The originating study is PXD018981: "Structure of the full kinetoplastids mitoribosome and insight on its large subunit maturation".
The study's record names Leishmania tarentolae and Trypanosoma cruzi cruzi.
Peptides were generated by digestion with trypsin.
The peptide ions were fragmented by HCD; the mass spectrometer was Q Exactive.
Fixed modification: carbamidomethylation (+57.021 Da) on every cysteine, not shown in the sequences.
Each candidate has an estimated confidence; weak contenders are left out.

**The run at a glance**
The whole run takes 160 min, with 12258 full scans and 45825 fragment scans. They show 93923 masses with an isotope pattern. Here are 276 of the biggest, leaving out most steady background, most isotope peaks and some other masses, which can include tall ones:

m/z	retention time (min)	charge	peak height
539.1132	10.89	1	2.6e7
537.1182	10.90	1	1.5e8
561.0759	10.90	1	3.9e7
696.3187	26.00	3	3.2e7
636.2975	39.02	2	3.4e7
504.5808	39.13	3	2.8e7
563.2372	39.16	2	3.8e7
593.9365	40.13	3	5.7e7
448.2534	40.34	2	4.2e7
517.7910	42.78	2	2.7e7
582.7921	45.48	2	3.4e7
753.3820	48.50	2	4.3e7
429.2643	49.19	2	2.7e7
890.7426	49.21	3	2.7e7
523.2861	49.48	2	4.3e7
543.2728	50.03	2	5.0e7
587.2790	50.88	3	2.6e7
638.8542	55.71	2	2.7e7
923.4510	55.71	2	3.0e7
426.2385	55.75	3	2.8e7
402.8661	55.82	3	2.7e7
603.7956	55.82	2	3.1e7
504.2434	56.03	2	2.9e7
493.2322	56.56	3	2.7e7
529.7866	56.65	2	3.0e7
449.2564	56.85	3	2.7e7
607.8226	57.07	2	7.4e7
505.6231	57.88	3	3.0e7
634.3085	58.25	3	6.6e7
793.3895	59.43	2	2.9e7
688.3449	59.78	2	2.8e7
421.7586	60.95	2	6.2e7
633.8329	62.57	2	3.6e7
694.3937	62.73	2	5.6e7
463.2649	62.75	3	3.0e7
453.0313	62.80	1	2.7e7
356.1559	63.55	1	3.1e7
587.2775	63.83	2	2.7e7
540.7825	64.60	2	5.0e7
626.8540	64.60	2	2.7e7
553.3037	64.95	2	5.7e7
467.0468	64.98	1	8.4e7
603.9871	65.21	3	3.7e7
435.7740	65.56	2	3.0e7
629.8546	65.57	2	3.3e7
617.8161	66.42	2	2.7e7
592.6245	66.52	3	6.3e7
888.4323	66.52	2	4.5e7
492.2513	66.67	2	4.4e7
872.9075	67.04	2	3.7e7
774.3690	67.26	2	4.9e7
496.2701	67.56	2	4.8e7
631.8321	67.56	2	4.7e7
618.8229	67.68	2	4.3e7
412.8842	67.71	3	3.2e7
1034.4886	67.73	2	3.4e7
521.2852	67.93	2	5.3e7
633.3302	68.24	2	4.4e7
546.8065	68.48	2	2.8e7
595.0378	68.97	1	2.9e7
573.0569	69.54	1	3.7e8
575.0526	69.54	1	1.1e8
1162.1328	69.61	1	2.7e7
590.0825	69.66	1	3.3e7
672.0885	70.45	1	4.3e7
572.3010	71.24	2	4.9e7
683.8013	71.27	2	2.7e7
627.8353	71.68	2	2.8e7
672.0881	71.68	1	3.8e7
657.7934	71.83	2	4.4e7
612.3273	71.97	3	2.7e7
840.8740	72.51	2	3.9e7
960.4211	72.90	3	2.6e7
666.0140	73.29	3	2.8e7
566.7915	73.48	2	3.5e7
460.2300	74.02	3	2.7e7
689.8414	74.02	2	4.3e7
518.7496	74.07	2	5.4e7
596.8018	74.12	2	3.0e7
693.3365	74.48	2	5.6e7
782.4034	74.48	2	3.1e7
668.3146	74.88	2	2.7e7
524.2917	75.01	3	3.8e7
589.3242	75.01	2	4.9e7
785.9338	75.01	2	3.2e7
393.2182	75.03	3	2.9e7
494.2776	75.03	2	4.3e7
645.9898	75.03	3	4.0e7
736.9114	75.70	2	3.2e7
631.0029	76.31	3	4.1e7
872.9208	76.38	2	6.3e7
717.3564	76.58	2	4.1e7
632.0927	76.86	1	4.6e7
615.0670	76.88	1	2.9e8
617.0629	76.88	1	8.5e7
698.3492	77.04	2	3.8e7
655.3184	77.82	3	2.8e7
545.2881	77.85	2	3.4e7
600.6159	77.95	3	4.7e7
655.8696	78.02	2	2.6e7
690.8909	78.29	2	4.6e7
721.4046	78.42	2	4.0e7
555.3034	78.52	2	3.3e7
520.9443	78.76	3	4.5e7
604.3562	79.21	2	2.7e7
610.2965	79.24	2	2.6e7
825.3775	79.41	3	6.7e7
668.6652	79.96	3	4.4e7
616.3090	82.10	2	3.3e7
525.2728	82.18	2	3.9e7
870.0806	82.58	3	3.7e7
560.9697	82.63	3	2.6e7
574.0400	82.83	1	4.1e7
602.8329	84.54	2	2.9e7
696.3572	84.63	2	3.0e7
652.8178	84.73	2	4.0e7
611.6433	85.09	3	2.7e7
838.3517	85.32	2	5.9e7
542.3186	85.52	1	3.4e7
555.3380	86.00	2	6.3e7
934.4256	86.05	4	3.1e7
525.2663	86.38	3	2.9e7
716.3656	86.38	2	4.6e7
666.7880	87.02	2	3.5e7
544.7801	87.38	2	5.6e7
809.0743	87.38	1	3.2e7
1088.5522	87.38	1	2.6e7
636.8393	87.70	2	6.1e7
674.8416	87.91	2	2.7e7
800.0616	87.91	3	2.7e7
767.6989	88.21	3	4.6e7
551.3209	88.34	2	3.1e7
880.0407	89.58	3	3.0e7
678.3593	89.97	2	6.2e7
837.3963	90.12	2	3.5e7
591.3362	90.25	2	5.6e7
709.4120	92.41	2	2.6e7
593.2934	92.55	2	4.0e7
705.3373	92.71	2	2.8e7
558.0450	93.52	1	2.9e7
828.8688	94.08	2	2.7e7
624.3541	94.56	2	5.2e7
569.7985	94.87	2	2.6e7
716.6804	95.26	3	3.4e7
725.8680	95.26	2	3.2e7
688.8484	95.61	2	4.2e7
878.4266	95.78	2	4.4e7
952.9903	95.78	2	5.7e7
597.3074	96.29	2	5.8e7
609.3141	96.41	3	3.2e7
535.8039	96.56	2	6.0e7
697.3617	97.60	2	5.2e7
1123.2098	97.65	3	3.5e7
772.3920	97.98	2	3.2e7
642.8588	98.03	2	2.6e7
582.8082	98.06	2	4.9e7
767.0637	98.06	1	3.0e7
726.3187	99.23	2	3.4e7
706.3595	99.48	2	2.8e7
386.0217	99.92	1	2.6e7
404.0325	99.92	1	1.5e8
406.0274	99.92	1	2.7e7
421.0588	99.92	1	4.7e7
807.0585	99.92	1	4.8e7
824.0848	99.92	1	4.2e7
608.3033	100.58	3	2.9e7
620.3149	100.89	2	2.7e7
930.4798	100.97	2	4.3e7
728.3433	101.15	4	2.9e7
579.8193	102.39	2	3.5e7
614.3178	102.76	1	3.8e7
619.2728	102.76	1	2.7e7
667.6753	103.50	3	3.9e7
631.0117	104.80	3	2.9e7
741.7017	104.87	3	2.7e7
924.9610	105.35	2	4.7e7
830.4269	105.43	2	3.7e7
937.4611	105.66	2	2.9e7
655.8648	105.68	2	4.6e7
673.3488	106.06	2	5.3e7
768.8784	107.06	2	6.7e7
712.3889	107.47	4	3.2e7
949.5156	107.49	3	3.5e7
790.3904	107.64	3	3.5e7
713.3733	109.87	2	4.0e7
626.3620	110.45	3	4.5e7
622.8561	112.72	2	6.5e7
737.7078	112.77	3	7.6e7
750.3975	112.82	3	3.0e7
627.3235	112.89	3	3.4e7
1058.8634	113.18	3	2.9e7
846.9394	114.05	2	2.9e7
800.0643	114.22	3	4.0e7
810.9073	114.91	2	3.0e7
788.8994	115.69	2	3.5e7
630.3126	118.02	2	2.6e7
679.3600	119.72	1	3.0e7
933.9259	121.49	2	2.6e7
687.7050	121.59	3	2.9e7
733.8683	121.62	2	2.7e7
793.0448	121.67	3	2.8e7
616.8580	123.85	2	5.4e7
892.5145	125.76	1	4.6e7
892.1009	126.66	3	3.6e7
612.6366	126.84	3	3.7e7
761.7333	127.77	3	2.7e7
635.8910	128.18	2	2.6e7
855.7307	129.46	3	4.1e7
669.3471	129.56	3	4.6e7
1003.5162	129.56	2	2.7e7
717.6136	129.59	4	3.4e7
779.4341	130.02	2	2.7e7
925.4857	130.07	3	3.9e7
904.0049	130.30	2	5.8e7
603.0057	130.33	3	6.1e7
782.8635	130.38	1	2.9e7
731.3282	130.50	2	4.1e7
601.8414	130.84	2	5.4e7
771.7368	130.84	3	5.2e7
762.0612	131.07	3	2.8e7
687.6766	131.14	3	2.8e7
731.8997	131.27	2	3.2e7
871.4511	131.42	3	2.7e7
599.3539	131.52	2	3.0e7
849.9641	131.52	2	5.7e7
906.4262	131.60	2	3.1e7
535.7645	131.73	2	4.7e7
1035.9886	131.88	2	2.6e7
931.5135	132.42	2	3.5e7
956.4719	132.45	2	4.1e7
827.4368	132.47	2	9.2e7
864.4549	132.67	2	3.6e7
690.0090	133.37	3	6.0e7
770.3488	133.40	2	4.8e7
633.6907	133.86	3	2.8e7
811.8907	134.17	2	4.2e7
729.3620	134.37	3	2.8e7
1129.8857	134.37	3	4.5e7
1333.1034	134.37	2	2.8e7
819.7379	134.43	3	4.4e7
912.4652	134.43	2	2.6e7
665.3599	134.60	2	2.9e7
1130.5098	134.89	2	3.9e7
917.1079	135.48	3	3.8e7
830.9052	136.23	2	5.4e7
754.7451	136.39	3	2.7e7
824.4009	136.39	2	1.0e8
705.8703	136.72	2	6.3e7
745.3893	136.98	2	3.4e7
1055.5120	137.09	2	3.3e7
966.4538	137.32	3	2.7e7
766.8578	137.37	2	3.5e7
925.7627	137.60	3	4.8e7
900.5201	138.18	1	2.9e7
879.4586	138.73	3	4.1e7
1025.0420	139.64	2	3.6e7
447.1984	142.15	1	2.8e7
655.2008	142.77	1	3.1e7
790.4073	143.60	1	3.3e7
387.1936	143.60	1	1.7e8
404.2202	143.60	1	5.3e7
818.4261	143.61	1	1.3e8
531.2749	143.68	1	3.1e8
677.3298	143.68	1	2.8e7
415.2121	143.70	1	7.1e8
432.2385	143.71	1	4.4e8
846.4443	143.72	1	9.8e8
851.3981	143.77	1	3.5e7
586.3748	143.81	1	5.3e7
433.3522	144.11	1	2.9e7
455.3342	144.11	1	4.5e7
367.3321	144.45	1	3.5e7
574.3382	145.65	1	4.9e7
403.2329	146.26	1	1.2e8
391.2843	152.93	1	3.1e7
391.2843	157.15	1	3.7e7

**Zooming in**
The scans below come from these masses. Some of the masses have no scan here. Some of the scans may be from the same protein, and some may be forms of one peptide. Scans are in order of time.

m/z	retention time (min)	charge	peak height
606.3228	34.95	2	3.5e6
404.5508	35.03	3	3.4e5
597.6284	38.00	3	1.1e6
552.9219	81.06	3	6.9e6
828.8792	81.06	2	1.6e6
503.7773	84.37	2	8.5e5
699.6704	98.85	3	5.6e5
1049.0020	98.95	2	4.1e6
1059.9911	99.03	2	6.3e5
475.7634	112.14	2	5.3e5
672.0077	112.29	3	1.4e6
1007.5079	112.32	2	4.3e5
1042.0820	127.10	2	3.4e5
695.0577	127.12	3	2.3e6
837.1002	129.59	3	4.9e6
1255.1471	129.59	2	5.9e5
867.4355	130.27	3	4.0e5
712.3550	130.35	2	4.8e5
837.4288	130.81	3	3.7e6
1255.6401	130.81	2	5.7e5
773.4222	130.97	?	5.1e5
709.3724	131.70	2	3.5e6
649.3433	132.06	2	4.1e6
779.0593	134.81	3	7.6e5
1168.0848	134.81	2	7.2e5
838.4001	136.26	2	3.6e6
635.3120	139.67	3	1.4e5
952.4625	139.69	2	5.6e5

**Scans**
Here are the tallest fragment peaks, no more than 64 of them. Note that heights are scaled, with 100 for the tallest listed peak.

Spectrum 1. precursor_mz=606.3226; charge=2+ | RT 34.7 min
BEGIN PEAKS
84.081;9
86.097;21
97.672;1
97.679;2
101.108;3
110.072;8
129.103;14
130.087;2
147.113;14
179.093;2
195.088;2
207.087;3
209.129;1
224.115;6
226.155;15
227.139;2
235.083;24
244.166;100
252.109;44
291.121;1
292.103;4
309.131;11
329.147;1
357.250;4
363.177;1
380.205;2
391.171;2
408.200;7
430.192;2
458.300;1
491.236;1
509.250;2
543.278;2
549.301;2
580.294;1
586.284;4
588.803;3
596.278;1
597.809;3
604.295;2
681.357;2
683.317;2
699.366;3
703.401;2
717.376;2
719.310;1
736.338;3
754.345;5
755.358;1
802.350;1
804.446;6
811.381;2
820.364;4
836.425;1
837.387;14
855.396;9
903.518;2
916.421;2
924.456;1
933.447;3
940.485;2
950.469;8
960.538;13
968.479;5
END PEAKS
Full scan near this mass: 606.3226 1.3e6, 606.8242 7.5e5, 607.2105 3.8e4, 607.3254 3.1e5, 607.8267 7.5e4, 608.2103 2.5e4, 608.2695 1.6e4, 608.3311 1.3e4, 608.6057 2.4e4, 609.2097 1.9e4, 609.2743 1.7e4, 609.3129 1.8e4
Peptide call: NHGVTSSATIPK (high)
Source protein: AMP-dependent synthetase/ligase domain-containing protein (LtaPh_3006500, A0A640KM09)
Peaks accounted for:
- K-NH3 immonium, 84.081
- L/I immonium, 86.097
- K immonium, 101.108
- H immonium, 110.072
- y1-H2O, 129.103
- y1-NH3, 130.087
- y1, 147.113
- int(HG), 195.088
- a2, 224.115
- y2-H2O, 226.155
- y2-NH3, 227.139
- b2-NH3, 235.083
- y2, 244.166
- b2, 252.109
- b3-H2O, 291.121
- b3-NH3, 292.103
- b3, 309.131
- y3, 357.250
- a4, 380.205
- b4-NH3, 391.171
- b4, 408.200
- y4, 458.300
- b5-H2O, 491.236
- b5, 509.250
- y11++, 549.301
- b6, 596.278
- p-NH3++, 597.809
- b7, 683.317
- y7, 703.401
- b8-H2O, 736.338
- b8, 754.345
- y8, 804.446
- b9-H2O, 837.387
- b9, 855.396
- y9, 903.518
- a10, 940.485
- b10-H2O, 950.469
- y10, 960.538
- b10, 968.479

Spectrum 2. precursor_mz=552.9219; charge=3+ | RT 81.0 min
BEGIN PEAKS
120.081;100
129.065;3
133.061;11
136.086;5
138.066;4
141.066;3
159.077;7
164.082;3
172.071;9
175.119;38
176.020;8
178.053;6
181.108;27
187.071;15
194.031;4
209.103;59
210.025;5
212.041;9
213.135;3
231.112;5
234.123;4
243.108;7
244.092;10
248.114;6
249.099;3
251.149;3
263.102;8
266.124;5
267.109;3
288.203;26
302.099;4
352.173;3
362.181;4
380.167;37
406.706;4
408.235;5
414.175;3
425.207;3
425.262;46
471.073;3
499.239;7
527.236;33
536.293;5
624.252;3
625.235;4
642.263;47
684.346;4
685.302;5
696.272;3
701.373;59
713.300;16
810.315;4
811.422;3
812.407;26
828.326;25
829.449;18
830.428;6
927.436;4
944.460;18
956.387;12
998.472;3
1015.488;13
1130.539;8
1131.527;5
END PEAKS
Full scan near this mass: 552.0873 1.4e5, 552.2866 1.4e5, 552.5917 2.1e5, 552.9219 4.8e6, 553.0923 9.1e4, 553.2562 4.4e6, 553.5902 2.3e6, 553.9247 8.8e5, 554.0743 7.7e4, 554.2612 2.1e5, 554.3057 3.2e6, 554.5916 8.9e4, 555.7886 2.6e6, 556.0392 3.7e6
Peptide call: HAGNFDADQFEHLR (high)
Source protein: AMP-dependent synthetase/ligase domain-containing protein (LtaPh_3006500, A0A640KM09)
Peaks accounted for:
- F immonium, 120.081
- int(AG), 129.065
- int(DA-CO), 159.077
- int(GN), 172.071
- y1, 175.119
- a2, 181.108
- int(DA), 187.071
- b2, 209.103
- y3++, 213.135
- int(AGN), 243.108
- int(DQ), 244.092
- b3-H2O, 248.114
- int(EH-H2O), 249.099
- int(HL), 251.149
- int(FD), 263.102
- b3, 266.124
- int(EH), 267.109
- y2, 288.203
- int(DAD), 302.099
- a4, 352.173
- b4, 380.167
- y6-NH3++, 406.706
- y3-NH3, 408.235
- int(FEH), 414.175
- y3, 425.262
- a5, 499.239
- b5, 527.236
- y4-H2O, 536.293
- b6-H2O, 624.252
- b6-NH3, 625.235
- b6, 642.263
- y5-NH3, 684.346
- a7, 685.302
- b7-NH3, 696.272
- y5, 701.373
- b7, 713.300
- b8-H2O, 810.315
- y6-H2O, 811.422
- y6-NH3, 812.407
- b8, 828.326
- y7-NH3, 927.436
- y7, 944.460
- b9, 956.387
- y8-NH3, 998.472
- y8, 1015.488

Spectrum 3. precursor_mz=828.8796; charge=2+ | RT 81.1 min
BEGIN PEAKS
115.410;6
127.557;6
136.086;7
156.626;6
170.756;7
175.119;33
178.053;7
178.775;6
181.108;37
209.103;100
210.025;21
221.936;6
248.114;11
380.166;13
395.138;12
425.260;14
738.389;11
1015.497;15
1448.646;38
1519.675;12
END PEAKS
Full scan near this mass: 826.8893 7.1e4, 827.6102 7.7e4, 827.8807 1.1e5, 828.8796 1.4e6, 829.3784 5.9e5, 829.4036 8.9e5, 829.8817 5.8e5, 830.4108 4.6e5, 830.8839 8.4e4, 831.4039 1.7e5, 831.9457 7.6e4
The same neutral mass as scan 2, at another charge and at about the same time. Recurring here: that scan's b2, b4, y1, y3 and y8.
Peptide call: HAGNFDADQFEHLR (fairly high)
Source protein: AMP-dependent synthetase/ligase domain-containing protein (LtaPh_3006500, A0A640KM09)
Peaks accounted for:
- y1, 175.119
- a2, 181.108
- b2, 209.103
- b3-H2O, 248.114
- b4, 380.166
- y3, 425.260
- y8, 1015.497
- y12, 1448.646
- y13, 1519.675

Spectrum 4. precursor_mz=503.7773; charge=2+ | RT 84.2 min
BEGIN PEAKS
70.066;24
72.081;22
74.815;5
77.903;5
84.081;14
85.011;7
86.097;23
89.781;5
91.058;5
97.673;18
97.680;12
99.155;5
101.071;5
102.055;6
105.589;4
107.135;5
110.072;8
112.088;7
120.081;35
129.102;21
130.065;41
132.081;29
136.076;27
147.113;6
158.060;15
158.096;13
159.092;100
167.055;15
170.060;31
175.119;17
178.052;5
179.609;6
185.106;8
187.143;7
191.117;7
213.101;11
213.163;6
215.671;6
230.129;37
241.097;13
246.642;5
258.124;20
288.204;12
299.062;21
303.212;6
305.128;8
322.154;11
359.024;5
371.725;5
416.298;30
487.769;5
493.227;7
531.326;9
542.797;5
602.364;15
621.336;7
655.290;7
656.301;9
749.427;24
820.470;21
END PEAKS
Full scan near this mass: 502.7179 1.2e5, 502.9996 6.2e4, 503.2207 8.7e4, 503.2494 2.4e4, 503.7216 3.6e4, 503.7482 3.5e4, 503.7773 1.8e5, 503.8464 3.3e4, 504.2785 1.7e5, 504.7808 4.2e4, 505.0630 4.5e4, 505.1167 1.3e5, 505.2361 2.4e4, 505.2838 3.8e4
Peptide call: WAFADIRK (high)
Source protein: AMP-dependent synthetase/ligase domain-containing protein (LtaPh_3006500, A0A640KM09)
Peaks accounted for:
- K-NH3 immonium, 84.081
- L/I immonium, 86.097
- R-NH3 immonium, 112.088
- F immonium, 120.081
- y1-H2O, 129.102
- y1, 147.113
- W immonium, 159.092
- a2, 230.129
- b2, 258.124
- y2, 303.212
- y3, 416.298
- y4, 531.326
- y5, 602.364
- y6, 749.427
- y7, 820.470

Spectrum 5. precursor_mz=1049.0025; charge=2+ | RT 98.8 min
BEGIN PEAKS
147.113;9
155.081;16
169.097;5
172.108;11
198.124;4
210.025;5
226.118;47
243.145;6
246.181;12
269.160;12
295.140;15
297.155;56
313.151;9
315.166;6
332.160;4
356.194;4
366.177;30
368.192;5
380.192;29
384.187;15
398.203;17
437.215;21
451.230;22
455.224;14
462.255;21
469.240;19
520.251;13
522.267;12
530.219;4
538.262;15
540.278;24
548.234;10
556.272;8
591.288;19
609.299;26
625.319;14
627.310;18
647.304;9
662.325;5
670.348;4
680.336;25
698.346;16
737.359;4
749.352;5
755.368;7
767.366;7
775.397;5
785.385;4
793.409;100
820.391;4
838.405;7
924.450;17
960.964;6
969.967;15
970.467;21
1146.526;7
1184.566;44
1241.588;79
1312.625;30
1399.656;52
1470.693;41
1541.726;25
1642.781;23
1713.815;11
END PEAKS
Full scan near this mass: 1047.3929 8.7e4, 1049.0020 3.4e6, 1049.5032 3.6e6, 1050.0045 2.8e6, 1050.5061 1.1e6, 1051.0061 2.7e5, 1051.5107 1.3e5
Peptide call: SAPGAATAASAGPYMPAYSEVK (high)
Source protein: AMP-dependent synthetase/ligase domain-containing protein (LtaPh_3006500, A0A640KM09)
Peaks accounted for:
- y1, 147.113
- int(PG), 155.081
- int(AP), 169.097
- int(APG), 226.118
- y2, 246.181
- b4-H2O, 295.140
- int(APGA), 297.155
- b4, 313.151
- int(AATA), 315.166
- int(PAY), 332.160
- a5, 356.194
- b5-H2O, 366.177
- b5, 384.187
- int(PGAAT), 398.203
- b6-H2O, 437.215
- b6, 455.224
- y4, 462.255
- int(PGAATA), 469.240
- b7-H2O, 538.262
- int(PAYSE), 548.234
- b7, 556.272
- b8-H2O, 609.299
- y5, 625.319
- b8, 627.310
- int(PAYSEV), 647.304
- a9, 670.348
- b9-H2O, 680.336
- b9, 698.346
- b10-H2O, 767.366
- y7-H2O, 775.397
- b10, 785.385
- y7, 793.409
- b11-H2O, 838.405
- y8, 924.450
- y20-H2O++, 960.964
- y20++, 969.967
- y20++ isotope, 970.467
- y10, 1184.566
- y11, 1241.588
- y12, 1312.625
- y13, 1399.656
- y14, 1470.693
- y15, 1541.726
- y16, 1642.781
- y17, 1713.815

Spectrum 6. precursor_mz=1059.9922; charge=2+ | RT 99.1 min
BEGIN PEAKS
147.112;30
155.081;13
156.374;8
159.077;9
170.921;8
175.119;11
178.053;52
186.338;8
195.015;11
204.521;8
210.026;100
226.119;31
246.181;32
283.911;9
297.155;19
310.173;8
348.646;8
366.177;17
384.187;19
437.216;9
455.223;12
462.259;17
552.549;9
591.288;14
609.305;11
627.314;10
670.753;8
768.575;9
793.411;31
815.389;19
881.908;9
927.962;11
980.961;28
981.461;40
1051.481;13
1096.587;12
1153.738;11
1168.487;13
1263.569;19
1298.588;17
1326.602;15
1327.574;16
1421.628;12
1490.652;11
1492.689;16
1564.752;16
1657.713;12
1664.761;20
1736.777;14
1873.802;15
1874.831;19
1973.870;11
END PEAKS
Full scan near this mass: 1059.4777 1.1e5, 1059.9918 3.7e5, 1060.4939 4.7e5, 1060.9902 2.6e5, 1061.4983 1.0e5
Peptide call: none found

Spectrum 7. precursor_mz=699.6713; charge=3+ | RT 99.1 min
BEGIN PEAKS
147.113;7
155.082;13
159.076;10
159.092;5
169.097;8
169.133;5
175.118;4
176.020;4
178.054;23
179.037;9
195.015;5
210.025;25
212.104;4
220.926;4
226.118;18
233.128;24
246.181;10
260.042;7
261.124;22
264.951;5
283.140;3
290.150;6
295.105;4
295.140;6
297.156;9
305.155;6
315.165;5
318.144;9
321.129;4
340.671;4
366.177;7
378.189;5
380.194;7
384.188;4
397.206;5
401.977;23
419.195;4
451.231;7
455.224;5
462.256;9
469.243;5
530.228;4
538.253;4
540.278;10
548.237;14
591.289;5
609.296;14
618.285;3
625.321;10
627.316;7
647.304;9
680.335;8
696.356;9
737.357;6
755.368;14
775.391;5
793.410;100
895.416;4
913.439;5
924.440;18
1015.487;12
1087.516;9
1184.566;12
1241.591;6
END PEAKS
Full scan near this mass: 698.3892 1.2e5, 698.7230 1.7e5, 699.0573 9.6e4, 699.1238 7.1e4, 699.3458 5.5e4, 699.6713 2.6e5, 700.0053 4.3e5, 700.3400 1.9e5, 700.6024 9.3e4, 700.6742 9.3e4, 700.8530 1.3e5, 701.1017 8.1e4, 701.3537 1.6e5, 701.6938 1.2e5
Same neutral mass as scan 5, at another charge and at about the same time. The peaks in common include scan 5's y1, y2, y4, y5, y7, y8, y10 and y11.
Peptide call: SAPGAATAASAGPYMPAYSEVK (high)
Source protein: AMP-dependent synthetase/ligase domain-containing protein (LtaPh_3006500, A0A640KM09)
Peaks accounted for:
- y1, 147.113
- int(PG), 155.082
- b2, 159.076
- int(AP), 169.097
- int(APG), 226.118
- int(PY-CO), 233.128
- y2, 246.181
- int(PY), 261.124
- b4-H2O, 295.140
- int(APGA), 297.156
- int(AATA), 315.165
- int(GPY), 318.144
- b5-H2O, 366.177
- b5, 384.188
- y7++, 397.206
- int(PAYS), 419.195
- b6, 455.224
- y4, 462.256
- int(PGAATA), 469.243
- int(PAYSE), 548.237
- b8-H2O, 609.296
- y5, 625.321
- b8, 627.316
- int(PAYSEV), 647.304
- b9-H2O, 680.335
- y6, 696.356
- y7-H2O, 775.391
- y7, 793.410
- b12, 913.439
- y8, 924.440
- y9, 1087.516
- y10, 1184.566
- y11, 1241.591

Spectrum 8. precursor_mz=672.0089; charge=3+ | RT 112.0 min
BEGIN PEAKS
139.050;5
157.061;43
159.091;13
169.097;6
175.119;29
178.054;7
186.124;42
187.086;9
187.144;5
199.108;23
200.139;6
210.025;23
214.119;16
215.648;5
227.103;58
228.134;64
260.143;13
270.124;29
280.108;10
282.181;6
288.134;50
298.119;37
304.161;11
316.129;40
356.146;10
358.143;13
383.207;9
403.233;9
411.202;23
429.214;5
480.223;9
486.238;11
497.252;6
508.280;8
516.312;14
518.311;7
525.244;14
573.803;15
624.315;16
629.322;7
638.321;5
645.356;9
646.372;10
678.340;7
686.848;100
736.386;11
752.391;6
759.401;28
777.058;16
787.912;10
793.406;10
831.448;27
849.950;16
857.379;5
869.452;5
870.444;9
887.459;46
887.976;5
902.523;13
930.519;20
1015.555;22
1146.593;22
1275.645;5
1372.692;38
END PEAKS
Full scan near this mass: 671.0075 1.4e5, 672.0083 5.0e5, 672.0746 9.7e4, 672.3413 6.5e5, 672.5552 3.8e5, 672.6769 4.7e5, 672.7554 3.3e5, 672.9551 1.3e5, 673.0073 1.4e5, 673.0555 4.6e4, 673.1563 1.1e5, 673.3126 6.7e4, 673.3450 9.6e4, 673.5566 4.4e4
Peptide call: EWINVPEMKQNELVER (high)
Source protein: AMP-dependent synthetase/ligase domain-containing protein (LtaPh_3006500, A0A640KM09)
Peaks accounted for:
- W immonium, 159.091
- y1, 175.119
- int(NV-CO), 186.124
- int(PE-CO), 199.108
- int(IN-CO), 200.139
- int(NV), 214.119
- int(PE), 227.103
- int(IN), 228.134
- int(MK), 260.143
- a2, 288.134
- b2-H2O, 298.119
- y2, 304.161
- b2, 316.129
- int(PEM), 358.143
- y3, 403.233
- b3-H2O, 411.202
- b3, 429.214
- int(PEMK), 486.238
- y8++, 508.280
- y4, 516.312
- b4-H2O, 525.244
- y9++, 573.803
- b5-H2O, 624.315
- y10-H2O++, 629.322
- y10++, 638.321
- y5, 645.356
- y11-NH3++, 678.340
- y11++, 686.848
- y12++, 736.386
- y6, 759.401
- y13++, 793.406
- y14++, 849.950
- y7-H2O, 869.452
- y7-NH3, 870.444
- y7, 887.459
- y8, 1015.555
- y9, 1146.593
- y10, 1275.645
- y11, 1372.692

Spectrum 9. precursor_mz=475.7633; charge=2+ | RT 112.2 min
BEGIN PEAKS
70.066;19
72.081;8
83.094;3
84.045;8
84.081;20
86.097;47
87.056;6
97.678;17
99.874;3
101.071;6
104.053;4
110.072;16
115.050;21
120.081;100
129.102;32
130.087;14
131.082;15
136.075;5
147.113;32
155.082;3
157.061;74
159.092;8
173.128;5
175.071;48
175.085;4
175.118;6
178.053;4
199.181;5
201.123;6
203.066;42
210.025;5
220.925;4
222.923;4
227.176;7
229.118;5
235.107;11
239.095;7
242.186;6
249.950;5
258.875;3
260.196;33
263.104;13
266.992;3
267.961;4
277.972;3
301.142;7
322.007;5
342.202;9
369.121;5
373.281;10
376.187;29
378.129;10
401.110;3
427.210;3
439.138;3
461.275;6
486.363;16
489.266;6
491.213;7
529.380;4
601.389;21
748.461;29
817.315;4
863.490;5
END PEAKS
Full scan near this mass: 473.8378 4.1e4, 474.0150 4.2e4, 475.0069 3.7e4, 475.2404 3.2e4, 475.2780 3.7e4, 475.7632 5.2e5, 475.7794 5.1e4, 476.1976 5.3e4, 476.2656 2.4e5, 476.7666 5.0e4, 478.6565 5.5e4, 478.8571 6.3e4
Peptide call: SDFDLILK (high)
Source protein: AMP-dependent synthetase/ligase domain-containing protein (LtaPh_3006500, A0A640KM09)
Peaks accounted for:
- K-NH3 immonium, 84.081
- L/I immonium, 86.097
- F immonium, 120.081
- y1-H2O, 129.102
- y1-NH3, 130.087
- y1, 147.113
- a2, 175.071
- int(LI-CO), 199.181
- int(DL-CO), 201.123
- b2, 203.066
- int(LI), 227.176
- int(DL), 229.118
- int(DF-CO), 235.107
- y2-H2O, 242.186
- y2, 260.196
- int(DF), 263.104
- int(DLI), 342.202
- y3, 373.281
- int(FDL), 376.187
- int(DFD), 378.129
- y4, 486.363
- int(DFDL), 491.213
- y5, 601.389
- y6, 748.461
- y7, 863.490

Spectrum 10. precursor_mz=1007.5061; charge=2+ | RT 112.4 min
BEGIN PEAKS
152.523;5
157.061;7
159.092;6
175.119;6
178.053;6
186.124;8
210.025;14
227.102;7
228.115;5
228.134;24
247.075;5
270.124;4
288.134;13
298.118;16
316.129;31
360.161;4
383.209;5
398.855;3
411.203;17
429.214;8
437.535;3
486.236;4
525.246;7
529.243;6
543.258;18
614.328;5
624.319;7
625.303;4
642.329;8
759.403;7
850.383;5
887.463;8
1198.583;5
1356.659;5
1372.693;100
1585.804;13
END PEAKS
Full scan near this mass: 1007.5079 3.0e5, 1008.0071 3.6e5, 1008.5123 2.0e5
Same neutral mass as scan 8, at another charge and at about the same time. Shared peaks include scan 8's b2, b3, y1, y6, y7 and y11.
Peptide call: EWINVPEMKQNELVER (fairly high)
Source protein: AMP-dependent synthetase/ligase domain-containing protein (LtaPh_3006500, A0A640KM09)
Peaks accounted for:
- W immonium, 159.092
- y1, 175.119
- int(PE), 227.102
- int(IN), 228.134
- a2, 288.134
- b2-H2O, 298.118
- b2, 316.129
- b3-H2O, 411.203
- b3, 429.214
- int(PEMK), 486.236
- b4-H2O, 525.246
- b4, 543.258
- a5, 614.328
- b5-H2O, 624.319
- b5-NH3, 625.303
- b5, 642.329
- y6, 759.403
- y7, 887.463
- y11, 1372.693
- y13, 1585.804

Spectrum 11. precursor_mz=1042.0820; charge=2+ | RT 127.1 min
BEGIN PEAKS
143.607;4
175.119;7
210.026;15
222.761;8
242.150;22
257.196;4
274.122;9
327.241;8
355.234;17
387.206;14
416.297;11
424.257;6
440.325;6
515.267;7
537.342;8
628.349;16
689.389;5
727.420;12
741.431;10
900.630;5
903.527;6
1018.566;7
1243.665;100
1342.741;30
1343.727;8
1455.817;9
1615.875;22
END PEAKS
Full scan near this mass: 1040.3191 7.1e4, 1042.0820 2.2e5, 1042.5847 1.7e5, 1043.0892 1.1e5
Peptide call: IGALLCIVPQDTISADKLR (high)
Source protein: AMP-dependent synthetase/ligase domain-containing protein (LtaPh_3006500, A0A640KM09)
Peaks accounted for:
- y1, 175.119
- b3, 242.150
- int(LC), 274.122
- a4, 327.241
- b4, 355.234
- int(LLC), 387.206
- y3, 416.297
- b6, 628.349
- y6, 689.389
- b7, 741.431
- y8, 903.527
- y9, 1018.566
- y11, 1243.665
- y12, 1342.741
- y13, 1455.817

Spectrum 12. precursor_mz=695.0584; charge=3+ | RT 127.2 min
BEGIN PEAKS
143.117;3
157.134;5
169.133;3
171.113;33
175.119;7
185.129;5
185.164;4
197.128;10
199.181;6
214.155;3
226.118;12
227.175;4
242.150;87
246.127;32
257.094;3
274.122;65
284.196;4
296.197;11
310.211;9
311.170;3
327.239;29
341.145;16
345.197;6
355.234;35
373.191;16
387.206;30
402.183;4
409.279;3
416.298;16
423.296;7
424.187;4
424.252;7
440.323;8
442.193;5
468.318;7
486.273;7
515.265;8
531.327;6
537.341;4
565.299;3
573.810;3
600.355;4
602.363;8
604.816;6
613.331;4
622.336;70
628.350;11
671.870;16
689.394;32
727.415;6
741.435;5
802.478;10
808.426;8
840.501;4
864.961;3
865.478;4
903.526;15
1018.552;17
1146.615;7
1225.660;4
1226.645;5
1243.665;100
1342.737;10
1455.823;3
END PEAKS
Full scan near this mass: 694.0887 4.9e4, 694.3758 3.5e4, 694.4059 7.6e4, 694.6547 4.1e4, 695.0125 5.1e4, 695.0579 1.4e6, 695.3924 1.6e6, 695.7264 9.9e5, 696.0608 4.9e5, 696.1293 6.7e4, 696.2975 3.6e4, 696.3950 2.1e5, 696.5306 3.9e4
Same neutral mass as scan 11, at another charge and at about the same time. Shared peaks include that scan's y1, y3, y6, y8, y9, y11, y12 and y13.
Peptide call: IGALLCIVPQDTISADKLR (high)
Source protein: AMP-dependent synthetase/ligase domain-containing protein (LtaPh_3006500, A0A640KM09)
Peaks accounted for:
- a2, 143.117
- int(AL-CO), 157.134
- int(VP-CO), 169.133
- b2, 171.113
- y1, 175.119
- int(AL), 185.129
- int(VP), 197.128
- int(LL-CO), 199.181
- a3, 214.155
- int(PQ), 226.118
- int(LL), 227.175
- b3, 242.150
- int(LC-CO), 246.127
- int(LC), 274.122
- int(IVP), 310.211
- a4, 327.239
- int(PQD), 341.145
- y6++, 345.197
- b4, 355.234
- int(CIV), 373.191
- int(LLC), 387.206
- y3, 416.298
- a5, 440.323
- int(PQDT), 442.193
- b5, 468.318
- int(LCIV), 486.273
- y4, 531.327
- y10-NH3++, 565.299
- y10++, 573.810
- a6, 600.355
- y5, 602.363
- y11-H2O++, 613.331
- y11++, 622.336
- b6, 628.350
- y12++, 671.870
- y6, 689.394
- b7, 741.435
- y7, 802.478
- y14++, 808.426
- b8, 840.501
- y8, 903.526
- y9, 1018.552
- y10, 1146.615
- y11-H2O, 1225.660
- y11-NH3, 1226.645
- y11, 1243.665
- y12, 1342.737
- y13, 1455.823

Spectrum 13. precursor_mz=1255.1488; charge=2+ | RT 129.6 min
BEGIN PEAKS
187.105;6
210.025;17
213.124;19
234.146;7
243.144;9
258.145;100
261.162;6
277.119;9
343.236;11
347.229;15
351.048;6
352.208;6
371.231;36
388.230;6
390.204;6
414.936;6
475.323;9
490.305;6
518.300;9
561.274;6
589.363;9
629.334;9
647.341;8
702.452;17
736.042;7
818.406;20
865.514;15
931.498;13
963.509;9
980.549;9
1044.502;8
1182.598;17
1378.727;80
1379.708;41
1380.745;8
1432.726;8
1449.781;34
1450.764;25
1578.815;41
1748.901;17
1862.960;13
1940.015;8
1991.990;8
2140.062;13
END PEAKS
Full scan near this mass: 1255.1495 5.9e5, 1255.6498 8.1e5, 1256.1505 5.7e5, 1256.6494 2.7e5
Peptide call: SAVIFENGIEAPVSDDYLNKLSK (high)
Source protein: AMP-dependent synthetase/ligase domain-containing protein (LtaPh_3006500, A0A640KM09)
Peaks accounted for:
- y2, 234.146
- int(NK), 243.144
- b3, 258.145
- int(IF), 261.162
- int(FE), 277.119
- a4, 343.236
- y3, 347.229
- b4, 371.231
- int(IFE), 390.204
- y4, 475.323
- a5, 490.305
- b5, 518.300
- y5, 589.363
- b6-H2O, 629.334
- b6, 647.341
- y6, 702.452
- b8, 818.406
- y7, 865.514
- b9, 931.498
- y8-NH3, 963.509
- y8, 980.549
- y10, 1182.598
- y12, 1378.727
- y13-NH3, 1432.726
- y13, 1449.781
- y14, 1578.815
- y16, 1748.901
- y17, 1862.960
- y18, 1991.990

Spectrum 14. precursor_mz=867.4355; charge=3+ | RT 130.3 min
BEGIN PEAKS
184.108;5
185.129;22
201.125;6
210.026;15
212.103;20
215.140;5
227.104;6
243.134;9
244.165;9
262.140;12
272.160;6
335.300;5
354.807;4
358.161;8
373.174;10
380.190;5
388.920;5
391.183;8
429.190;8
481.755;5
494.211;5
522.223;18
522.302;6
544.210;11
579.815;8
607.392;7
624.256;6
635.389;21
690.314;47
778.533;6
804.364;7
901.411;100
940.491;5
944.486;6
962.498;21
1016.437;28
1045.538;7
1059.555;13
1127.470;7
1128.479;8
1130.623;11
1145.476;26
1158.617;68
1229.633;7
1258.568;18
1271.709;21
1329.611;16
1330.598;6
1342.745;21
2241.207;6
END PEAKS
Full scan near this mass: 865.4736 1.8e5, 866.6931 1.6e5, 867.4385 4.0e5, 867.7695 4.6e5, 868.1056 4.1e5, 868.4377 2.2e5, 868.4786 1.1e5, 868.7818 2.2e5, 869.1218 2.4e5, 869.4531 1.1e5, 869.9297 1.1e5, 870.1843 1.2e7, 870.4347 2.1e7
Peptide call: LSALLHPDDPVLALEDPNPAMEDK (high)
Source protein: AMP-dependent synthetase/ligase domain-containing protein (LtaPh_3006500, A0A640KM09)
Peaks accounted for:
- int(PN-CO), 184.108
- int(AL), 185.129
- b2, 201.125
- int(PN), 212.103
- int(LE-CO), 215.140
- int(LE), 243.134
- a3, 244.165
- y2, 262.140
- b3, 272.160
- int(LED), 358.161
- y3-H2O, 373.174
- y3, 391.183
- b9++, 481.755
- y4, 522.223
- int(PAMED), 544.210
- b11++, 579.815
- a6, 607.392
- b6, 635.389
- y6, 690.314
- y7, 804.364
- y8, 901.411
- b9-H2O, 944.486
- b9, 962.498
- y9, 1016.437
- b10, 1059.555
- y10-H2O, 1127.470
- y10-H2O isotope, 1128.479
- a11, 1130.623
- y10, 1145.476
- b11, 1158.617
- y11, 1258.568
- b12, 1271.709
- y12, 1329.611
- b13, 1342.745

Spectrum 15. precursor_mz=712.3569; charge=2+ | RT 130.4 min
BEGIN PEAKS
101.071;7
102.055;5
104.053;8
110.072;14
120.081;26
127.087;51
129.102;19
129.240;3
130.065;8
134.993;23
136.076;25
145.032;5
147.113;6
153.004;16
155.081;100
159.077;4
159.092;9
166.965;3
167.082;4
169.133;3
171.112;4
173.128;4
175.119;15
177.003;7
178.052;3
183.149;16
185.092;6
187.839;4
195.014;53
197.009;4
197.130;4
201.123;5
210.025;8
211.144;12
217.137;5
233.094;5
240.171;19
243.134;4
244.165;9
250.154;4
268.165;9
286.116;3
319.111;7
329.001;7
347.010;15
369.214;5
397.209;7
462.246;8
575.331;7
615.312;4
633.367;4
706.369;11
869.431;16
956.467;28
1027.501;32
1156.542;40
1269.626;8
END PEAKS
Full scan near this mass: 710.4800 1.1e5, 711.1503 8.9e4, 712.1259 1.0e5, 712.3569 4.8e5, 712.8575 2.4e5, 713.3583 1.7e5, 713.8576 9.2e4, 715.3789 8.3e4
Peptide call: GPIEASYMLTWR (high)
Source protein: AMP-dependent synthetase/ligase domain-containing protein (LtaPh_3006500, A0A640KM09)
Peaks accounted for:
- E immonium, 102.055
- M immonium, 104.053
- a2, 127.087
- Y immonium, 136.076
- b2, 155.081
- int(AS), 159.077
- W immonium, 159.092
- y1, 175.119
- int(PI-CO), 183.149
- int(PI), 211.144
- a3, 240.171
- int(IE), 243.134
- b3-H2O, 250.154
- b3, 268.165
- a4, 369.214
- b4, 397.209
- y3, 462.246
- y4, 575.331
- y5, 706.369
- y6, 869.431
- y7, 956.467
- y8, 1027.501
- y9, 1156.542
- y10, 1269.626

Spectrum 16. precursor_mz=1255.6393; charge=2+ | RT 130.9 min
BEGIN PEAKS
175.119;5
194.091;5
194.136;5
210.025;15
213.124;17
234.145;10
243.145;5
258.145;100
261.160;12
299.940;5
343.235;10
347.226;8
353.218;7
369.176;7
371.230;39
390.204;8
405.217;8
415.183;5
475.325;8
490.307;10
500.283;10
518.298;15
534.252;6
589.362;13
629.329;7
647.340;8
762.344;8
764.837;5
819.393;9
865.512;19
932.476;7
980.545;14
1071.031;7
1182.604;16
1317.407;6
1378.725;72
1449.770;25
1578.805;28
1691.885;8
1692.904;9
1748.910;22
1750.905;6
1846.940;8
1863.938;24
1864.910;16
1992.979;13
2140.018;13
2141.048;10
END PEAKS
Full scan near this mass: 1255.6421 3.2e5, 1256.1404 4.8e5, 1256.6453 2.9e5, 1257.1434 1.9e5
Compared with scan 13, this peptide measures about 0.98 Da heavier. Shared peaks include that scan's y5, y7, y8, y10, y12, y13, y14 and y16. Moved by the same mass: scan 13's b8 to 819.393, b9 to 932.476, y17 to 1863.938, y18 to 1992.979.
Peptide call: SAVIFEN(+0.98)GIEAPVSDDYLNKLSK (high)
Source protein: AMP-dependent synthetase/ligase domain-containing protein (LtaPh_3006500, A0A640KM09)
Peaks accounted for:
- y2, 234.145
- int(NK), 243.145
- b3, 258.145
- int(IF), 261.160
- a4, 343.235
- y3, 347.226
- b4-H2O, 353.218
- b4, 371.230
- int(IFE), 390.204
- int(EN(+0.98)GI), 415.183
- y4, 475.325
- a5, 490.307
- b5-H2O, 500.283
- b5, 518.298
- y5, 589.362
- b6-H2O, 629.329
- b6, 647.340
- b8, 819.393
- y7, 865.512
- b9, 932.476
- y8, 980.545
- y10, 1182.604
- y12, 1378.725
- y13, 1449.770
- y14, 1578.805
- y15, 1691.885
- y16, 1748.910
- y17, 1863.938
- y18, 1992.979

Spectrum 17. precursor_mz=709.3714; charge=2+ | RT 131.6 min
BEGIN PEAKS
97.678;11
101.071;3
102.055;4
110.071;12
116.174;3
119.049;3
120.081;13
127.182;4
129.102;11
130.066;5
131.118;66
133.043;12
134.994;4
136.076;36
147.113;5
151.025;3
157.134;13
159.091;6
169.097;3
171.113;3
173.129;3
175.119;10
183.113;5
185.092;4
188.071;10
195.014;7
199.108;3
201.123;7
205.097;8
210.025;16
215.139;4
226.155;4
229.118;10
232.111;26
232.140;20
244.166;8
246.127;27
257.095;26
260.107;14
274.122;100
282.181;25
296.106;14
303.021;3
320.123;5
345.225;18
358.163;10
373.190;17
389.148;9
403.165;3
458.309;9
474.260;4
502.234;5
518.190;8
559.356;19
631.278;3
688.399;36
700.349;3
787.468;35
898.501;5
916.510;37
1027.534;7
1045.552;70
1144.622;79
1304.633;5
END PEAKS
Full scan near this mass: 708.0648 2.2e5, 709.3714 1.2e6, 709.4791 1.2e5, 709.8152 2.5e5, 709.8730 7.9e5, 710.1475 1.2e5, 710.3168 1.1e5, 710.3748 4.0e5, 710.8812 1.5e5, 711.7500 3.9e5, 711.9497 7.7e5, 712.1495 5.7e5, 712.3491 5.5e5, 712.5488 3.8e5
Peptide call: LCVEEVETILGR (high)
Source protein: AMP-dependent synthetase/ligase domain-containing protein (LtaPh_3006500, A0A640KM09)
Peaks accounted for:
- E immonium, 102.055
- C(cam) immonium, 133.043
- int(LG), 171.113
- y1, 175.119
- int(VE-CO), 201.123
- int(TI), 215.139
- int(VE), 229.118
- int(CV-CO), 232.111
- y2, 232.140
- a2, 246.127
- int(CV), 260.107
- b2, 274.122
- y3, 345.225
- int(VEE), 358.163
- b3, 373.190
- int(CVE), 389.148
- y4, 458.309
- b4, 502.234
- int(CVEE), 518.190
- y5, 559.356
- b5, 631.278
- y6, 688.399
- y7, 787.468
- y8-H2O, 898.501
- y8, 916.510
- y9-H2O, 1027.534
- y9, 1045.552
- y10, 1144.622

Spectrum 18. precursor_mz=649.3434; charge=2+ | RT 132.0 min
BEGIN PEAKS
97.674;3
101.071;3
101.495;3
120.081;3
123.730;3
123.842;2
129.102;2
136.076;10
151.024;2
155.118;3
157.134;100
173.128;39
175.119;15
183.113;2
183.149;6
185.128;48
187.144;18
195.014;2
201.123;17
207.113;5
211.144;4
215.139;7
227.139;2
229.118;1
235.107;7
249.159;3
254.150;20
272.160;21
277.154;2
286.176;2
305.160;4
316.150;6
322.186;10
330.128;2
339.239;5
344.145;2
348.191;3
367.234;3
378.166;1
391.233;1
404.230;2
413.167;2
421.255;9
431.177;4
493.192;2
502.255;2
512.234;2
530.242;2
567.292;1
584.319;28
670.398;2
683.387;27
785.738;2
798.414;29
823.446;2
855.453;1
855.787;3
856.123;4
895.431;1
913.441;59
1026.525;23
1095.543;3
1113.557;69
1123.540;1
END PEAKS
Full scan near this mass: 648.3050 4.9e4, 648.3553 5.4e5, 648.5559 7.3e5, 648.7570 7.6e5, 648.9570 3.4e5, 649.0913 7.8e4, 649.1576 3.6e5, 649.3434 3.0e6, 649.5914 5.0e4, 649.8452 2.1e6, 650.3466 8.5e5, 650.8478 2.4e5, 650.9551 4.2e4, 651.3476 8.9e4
Peptide call: ALSLDDVYVFR (high)
Source protein: AMP-dependent synthetase/ligase domain-containing protein (LtaPh_3006500, A0A640KM09)
Peaks accounted for:
- F immonium, 120.081
- Y immonium, 136.076
- a2, 157.134
- int(LS-CO), 173.128
- y1, 175.119
- int(LS-H2O), 183.113
- b2, 185.128
- int(LS), 201.123
- int(LD), 229.118
- b3-H2O, 254.150
- b3, 272.160
- y2-NH3, 305.160
- int(SLD), 316.150
- y2, 322.186
- int(DDV), 330.128
- int(LDD), 344.145
- b4-H2O, 367.234
- int(DVY), 378.166
- y3-NH3, 404.230
- y3, 421.255
- int(SLDD), 431.177
- int(DDVY), 493.192
- y4-NH3, 567.292
- y4, 584.319
- y5, 683.387
- y6, 798.414
- y7-H2O, 895.431
- y7, 913.441
- y8, 1026.525
- y9-H2O, 1095.543
- y9, 1113.557

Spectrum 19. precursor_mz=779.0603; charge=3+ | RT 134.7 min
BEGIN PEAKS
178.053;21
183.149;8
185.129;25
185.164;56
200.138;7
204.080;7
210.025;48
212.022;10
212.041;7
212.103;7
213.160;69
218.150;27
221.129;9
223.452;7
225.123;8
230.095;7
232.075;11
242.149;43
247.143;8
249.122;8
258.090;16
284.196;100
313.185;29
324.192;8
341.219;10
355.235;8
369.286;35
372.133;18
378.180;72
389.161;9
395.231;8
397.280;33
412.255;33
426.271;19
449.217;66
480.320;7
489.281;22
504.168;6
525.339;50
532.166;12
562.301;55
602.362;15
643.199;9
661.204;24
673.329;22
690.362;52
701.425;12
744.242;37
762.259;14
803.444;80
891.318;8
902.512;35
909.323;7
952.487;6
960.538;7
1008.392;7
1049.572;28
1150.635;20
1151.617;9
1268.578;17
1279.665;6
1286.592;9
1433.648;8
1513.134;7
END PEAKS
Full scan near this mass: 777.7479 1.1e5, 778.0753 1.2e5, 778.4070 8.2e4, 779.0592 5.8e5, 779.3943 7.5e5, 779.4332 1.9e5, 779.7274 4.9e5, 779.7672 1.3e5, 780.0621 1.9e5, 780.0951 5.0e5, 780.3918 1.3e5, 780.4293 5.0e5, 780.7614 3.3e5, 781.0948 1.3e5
Peptide call: VLAIQPCNCETFVLQLACAK (high)
Source protein: AMP-dependent synthetase/ligase domain-containing protein (LtaPh_3006500, A0A640KM09)
Peaks accounted for:
- int(LA), 185.129
- a2, 185.164
- y2-H2O, 200.138
- int(AC-CO), 204.080
- b2, 213.160
- y2, 218.150
- int(TF-CO), 221.129
- int(PC-CO), 230.095
- int(AC), 232.075
- int(IQ), 242.149
- int(FV), 247.143
- int(TF), 249.122
- int(PC), 258.090
- b3, 284.196
- int(AIQ), 313.185
- int(VLQ), 341.219
- int(LQL), 355.235
- a4, 369.286
- int(PCN), 372.133
- y3, 378.180
- b4, 397.280
- int(LAIQ), 426.271
- y4, 449.217
- b5, 525.339
- int(PCNC), 532.166
- y5, 562.301
- int(PCNCE), 661.204
- y6-NH3, 673.329
- y6, 690.362
- int(PCNCET), 762.259
- y7, 803.444
- y8, 902.512
- y9, 1049.572
- y10, 1150.635
- b11-H2O, 1268.578
- y11, 1279.665
- b11, 1286.592
- b12, 1433.648

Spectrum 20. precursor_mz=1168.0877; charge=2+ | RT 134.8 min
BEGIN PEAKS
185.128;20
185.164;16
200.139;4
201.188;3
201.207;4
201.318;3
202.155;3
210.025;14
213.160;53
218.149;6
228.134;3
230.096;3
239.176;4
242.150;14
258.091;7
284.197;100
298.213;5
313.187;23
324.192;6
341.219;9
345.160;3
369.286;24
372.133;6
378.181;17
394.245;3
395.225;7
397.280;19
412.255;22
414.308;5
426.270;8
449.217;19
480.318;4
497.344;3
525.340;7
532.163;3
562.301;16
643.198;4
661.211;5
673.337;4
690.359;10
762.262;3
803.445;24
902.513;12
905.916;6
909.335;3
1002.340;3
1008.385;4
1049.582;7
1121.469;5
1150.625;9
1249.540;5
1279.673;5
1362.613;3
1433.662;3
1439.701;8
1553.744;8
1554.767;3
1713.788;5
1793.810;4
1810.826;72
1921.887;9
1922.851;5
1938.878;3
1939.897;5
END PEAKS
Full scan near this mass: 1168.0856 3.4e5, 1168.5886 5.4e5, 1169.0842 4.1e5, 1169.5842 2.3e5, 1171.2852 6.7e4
The same neutral mass as scan 19, in a different charge state and at about the same time. Shared peaks include that scan's y4, y5, y6, y7, y8, y9, y10 and y11.
Peptide call: VLAIQPCNCETFVLQLACAK (high)
Source protein: AMP-dependent synthetase/ligase domain-containing protein (LtaPh_3006500, A0A640KM09)
Peaks accounted for:
- int(LA), 185.128
- a2, 185.164
- y2-H2O, 200.139
- b2, 213.160
- y2, 218.149
- int(PC-CO), 230.096
- int(IQ), 242.150
- int(PC), 258.091
- b3, 284.197
- int(LAI), 298.213
- int(AIQ), 313.187
- int(VLQ), 341.219
- int(LAC), 345.160
- a4, 369.286
- int(PCN), 372.133
- y3, 378.181
- b4, 397.280
- int(LAIQ), 426.270
- y4, 449.217
- a5, 497.344
- b5, 525.340
- int(PCNC), 532.163
- y5, 562.301
- int(PCNCE), 661.211
- y6-NH3, 673.337
- y6, 690.359
- y7, 803.445
- y8, 902.513
- y15++, 905.916
- y9, 1049.582
- y10, 1150.625
- y11, 1279.673
- b12, 1433.662
- y12, 1439.701
- y13, 1553.744
- y14, 1713.788
- y15-NH3, 1793.810
- y15, 1810.826
- y16, 1938.878
- y16 isotope, 1939.897

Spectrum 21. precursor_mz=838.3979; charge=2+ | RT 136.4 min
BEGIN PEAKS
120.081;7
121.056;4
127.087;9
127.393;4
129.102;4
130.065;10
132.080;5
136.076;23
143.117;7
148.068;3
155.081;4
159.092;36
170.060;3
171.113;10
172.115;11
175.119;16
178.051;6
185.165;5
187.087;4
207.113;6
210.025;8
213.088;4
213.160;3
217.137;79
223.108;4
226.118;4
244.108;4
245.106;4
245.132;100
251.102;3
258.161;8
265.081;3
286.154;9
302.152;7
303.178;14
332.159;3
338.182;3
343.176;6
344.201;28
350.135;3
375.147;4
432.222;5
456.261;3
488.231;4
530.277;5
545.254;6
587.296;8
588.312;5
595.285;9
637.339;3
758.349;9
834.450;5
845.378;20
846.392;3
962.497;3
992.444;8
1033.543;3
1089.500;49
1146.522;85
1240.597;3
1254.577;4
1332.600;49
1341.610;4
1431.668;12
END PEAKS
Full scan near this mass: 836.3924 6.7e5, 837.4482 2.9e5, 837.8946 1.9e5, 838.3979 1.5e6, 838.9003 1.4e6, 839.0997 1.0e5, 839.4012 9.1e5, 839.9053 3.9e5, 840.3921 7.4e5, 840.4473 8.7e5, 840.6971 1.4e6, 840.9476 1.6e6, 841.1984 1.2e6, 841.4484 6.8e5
Peptide call: MLVWGPFSYYEQR (high)
Source protein: AMP-dependent synthetase/ligase domain-containing protein (LtaPh_3006500, A0A640KM09)
Peaks accounted for:
- F immonium, 120.081
- int(GP-CO), 127.087
- Y immonium, 136.076
- int(GP), 155.081
- W immonium, 159.092
- y1, 175.119
- int(LV-CO), 185.165
- int(LV), 213.160
- a2, 217.137
- int(SY-CO), 223.108
- int(WG), 244.108
- b2, 245.132
- int(SY), 251.102
- y2-NH3, 286.154
- int(GPF), 302.152
- y2, 303.178
- int(PFS), 332.159
- int(VWG), 343.176
- b3, 344.201
- y3, 432.222
- int(LVWG), 456.261
- int(WGPF), 488.231
- b4, 530.277
- y8++, 545.254
- b5, 587.296
- y4, 595.285
- y5, 758.349
- y6, 845.378
- y7, 992.444
- y8, 1089.500
- y9, 1146.522
- y10, 1332.600
- y11, 1431.668

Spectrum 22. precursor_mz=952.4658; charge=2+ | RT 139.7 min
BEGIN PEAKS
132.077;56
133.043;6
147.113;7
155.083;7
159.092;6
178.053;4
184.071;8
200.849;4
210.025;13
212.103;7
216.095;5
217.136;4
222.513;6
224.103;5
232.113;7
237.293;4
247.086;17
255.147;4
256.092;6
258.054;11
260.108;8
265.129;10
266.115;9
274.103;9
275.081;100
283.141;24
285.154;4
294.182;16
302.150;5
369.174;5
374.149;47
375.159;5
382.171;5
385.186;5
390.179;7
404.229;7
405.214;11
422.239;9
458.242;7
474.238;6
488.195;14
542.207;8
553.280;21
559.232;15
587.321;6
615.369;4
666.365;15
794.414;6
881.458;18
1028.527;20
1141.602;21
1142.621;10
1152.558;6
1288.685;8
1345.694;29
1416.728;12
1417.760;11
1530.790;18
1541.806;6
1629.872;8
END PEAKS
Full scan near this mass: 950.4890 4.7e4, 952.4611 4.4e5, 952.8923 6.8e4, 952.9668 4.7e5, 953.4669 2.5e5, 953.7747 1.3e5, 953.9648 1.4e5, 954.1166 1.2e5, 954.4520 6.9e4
Peptide call: NCVNAGFLFSQLMQFK (high)
Source protein: AMP-dependent synthetase/ligase domain-containing protein (LtaPh_3006500, A0A640KM09)
Peaks accounted for:
- C(cam) immonium, 133.043
- y1, 147.113
- int(CV-CO), 232.113
- a2, 247.086
- b2-NH3, 258.054
- int(CV), 260.108
- b2, 275.081
- int(VNA), 285.154
- y2, 294.182
- b3, 374.149
- int(NAGF), 390.179
- y3-H2O, 404.229
- y3-NH3, 405.214
- y3, 422.239
- b4, 488.195
- b5-NH3, 542.207
- y4, 553.280
- b5, 559.232
- y5, 666.365
- y6, 794.414
- y7, 881.458
- y8, 1028.527
- y9, 1141.602
- y10, 1288.685
- y11, 1345.694
- y12, 1416.728
- y13, 1530.790
- y14, 1629.872

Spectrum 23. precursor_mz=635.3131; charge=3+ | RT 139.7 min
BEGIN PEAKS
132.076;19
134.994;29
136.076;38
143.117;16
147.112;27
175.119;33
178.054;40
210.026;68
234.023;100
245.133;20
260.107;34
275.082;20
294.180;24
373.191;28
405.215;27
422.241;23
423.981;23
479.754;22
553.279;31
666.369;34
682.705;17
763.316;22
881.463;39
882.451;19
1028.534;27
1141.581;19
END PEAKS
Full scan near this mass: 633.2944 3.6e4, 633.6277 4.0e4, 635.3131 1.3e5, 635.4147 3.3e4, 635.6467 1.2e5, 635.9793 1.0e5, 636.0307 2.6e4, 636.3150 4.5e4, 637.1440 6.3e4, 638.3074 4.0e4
Same neutral mass as scan 22, in a different charge state and at about the same time. The peaks in common include that scan's b2, y1, y2, y3, y4, y5, y7 and y8.
Peptide call: NCVNAGFLFSQLMQFK (high)
Source protein: AMP-dependent synthetase/ligase domain-containing protein (LtaPh_3006500, A0A640KM09)
Peaks accounted for:
- y1, 147.112
- b2, 275.082
- y2, 294.180
- int(QLM), 373.191
- y3-NH3, 405.215
- y3, 422.241
- y4, 553.279
- y5, 666.369
- b7, 763.316
- y7, 881.463
- y8, 1028.534

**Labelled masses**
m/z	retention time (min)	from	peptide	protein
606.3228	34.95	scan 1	NHGVTSSATIPK	AMP-dependent synthetase/ligase domain-containing protein (A0A640KM09)
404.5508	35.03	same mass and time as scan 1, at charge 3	NHGVTSSATIPK	AMP-dependent synthetase/ligase domain-containing protein (A0A640KM09)
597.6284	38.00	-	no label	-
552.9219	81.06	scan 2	HAGNFDADQFEHLR	AMP-dependent synthetase/ligase domain-containing protein (A0A640KM09)
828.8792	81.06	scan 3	HAGNFDADQFEHLR	AMP-dependent synthetase/ligase domain-containing protein (A0A640KM09)
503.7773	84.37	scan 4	WAFADIRK	AMP-dependent synthetase/ligase domain-containing protein (A0A640KM09)
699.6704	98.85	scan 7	SAPGAATAASAGPYMPAYSEVK	AMP-dependent synthetase/ligase domain-containing protein (A0A640KM09)
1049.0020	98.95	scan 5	SAPGAATAASAGPYMPAYSEVK	AMP-dependent synthetase/ligase domain-containing protein (A0A640KM09)
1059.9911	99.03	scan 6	no label	-
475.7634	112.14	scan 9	SDFDLILK	AMP-dependent synthetase/ligase domain-containing protein (A0A640KM09)
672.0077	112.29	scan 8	EWINVPEMKQNELVER	AMP-dependent synthetase/ligase domain-containing protein (A0A640KM09)
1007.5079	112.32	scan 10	EWINVPEMKQNELVER	AMP-dependent synthetase/ligase domain-containing protein (A0A640KM09)
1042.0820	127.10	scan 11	IGALLCIVPQDTISADKLR	AMP-dependent synthetase/ligase domain-containing protein (A0A640KM09)
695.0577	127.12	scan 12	IGALLCIVPQDTISADKLR	AMP-dependent synthetase/ligase domain-containing protein (A0A640KM09)
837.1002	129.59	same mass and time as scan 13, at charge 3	SAVIFENGIEAPVSDDYLNKLSK	AMP-dependent synthetase/ligase domain-containing protein (A0A640KM09)
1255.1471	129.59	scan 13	SAVIFENGIEAPVSDDYLNKLSK	AMP-dependent synthetase/ligase domain-containing protein (A0A640KM09)
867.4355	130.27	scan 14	LSALLHPDDPVLALEDPNPAMEDK	AMP-dependent synthetase/ligase domain-containing protein (A0A640KM09)
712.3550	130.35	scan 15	GPIEASYMLTWR	AMP-dependent synthetase/ligase domain-containing protein (A0A640KM09)
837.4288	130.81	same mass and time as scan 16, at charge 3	SAVIFEN(+0.98)GIEAPVSDDYLNKLSK	AMP-dependent synthetase/ligase domain-containing protein (A0A640KM09)
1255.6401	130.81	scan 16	SAVIFEN(+0.98)GIEAPVSDDYLNKLSK	AMP-dependent synthetase/ligase domain-containing protein (A0A640KM09)
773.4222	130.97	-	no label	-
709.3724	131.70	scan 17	LCVEEVETILGR	AMP-dependent synthetase/ligase domain-containing protein (A0A640KM09)
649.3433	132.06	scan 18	ALSLDDVYVFR	AMP-dependent synthetase/ligase domain-containing protein (A0A640KM09)
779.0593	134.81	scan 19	VLAIQPCNCETFVLQLACAK	AMP-dependent synthetase/ligase domain-containing protein (A0A640KM09)
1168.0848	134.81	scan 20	VLAIQPCNCETFVLQLACAK	AMP-dependent synthetase/ligase domain-containing protein (A0A640KM09)
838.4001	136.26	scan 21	MLVWGPFSYYEQR	AMP-dependent synthetase/ligase domain-containing protein (A0A640KM09)
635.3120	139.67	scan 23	NCVNAGFLFSQLMQFK	AMP-dependent synthetase/ligase domain-containing protein (A0A640KM09)
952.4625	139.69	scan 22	NCVNAGFLFSQLMQFK	AMP-dependent synthetase/ligase domain-containing protein (A0A640KM09)

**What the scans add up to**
- Scans 1, 2, 3, 4, 5, 7, 8, 9, 10, 11, 12, 13, 14, 15, 16, 17, 18, 19, 20, 21, 22 and 23: 15 peptides of AMP-dependent synthetase/ligase domain-containing protein (LtaPh_3006500, A0A640KM09). These scans cover residues 22-55, 93-100, 120-158, 173-188, 244-256, 260-283, 292-307, 359-370 and 372-439 of its 526 residues.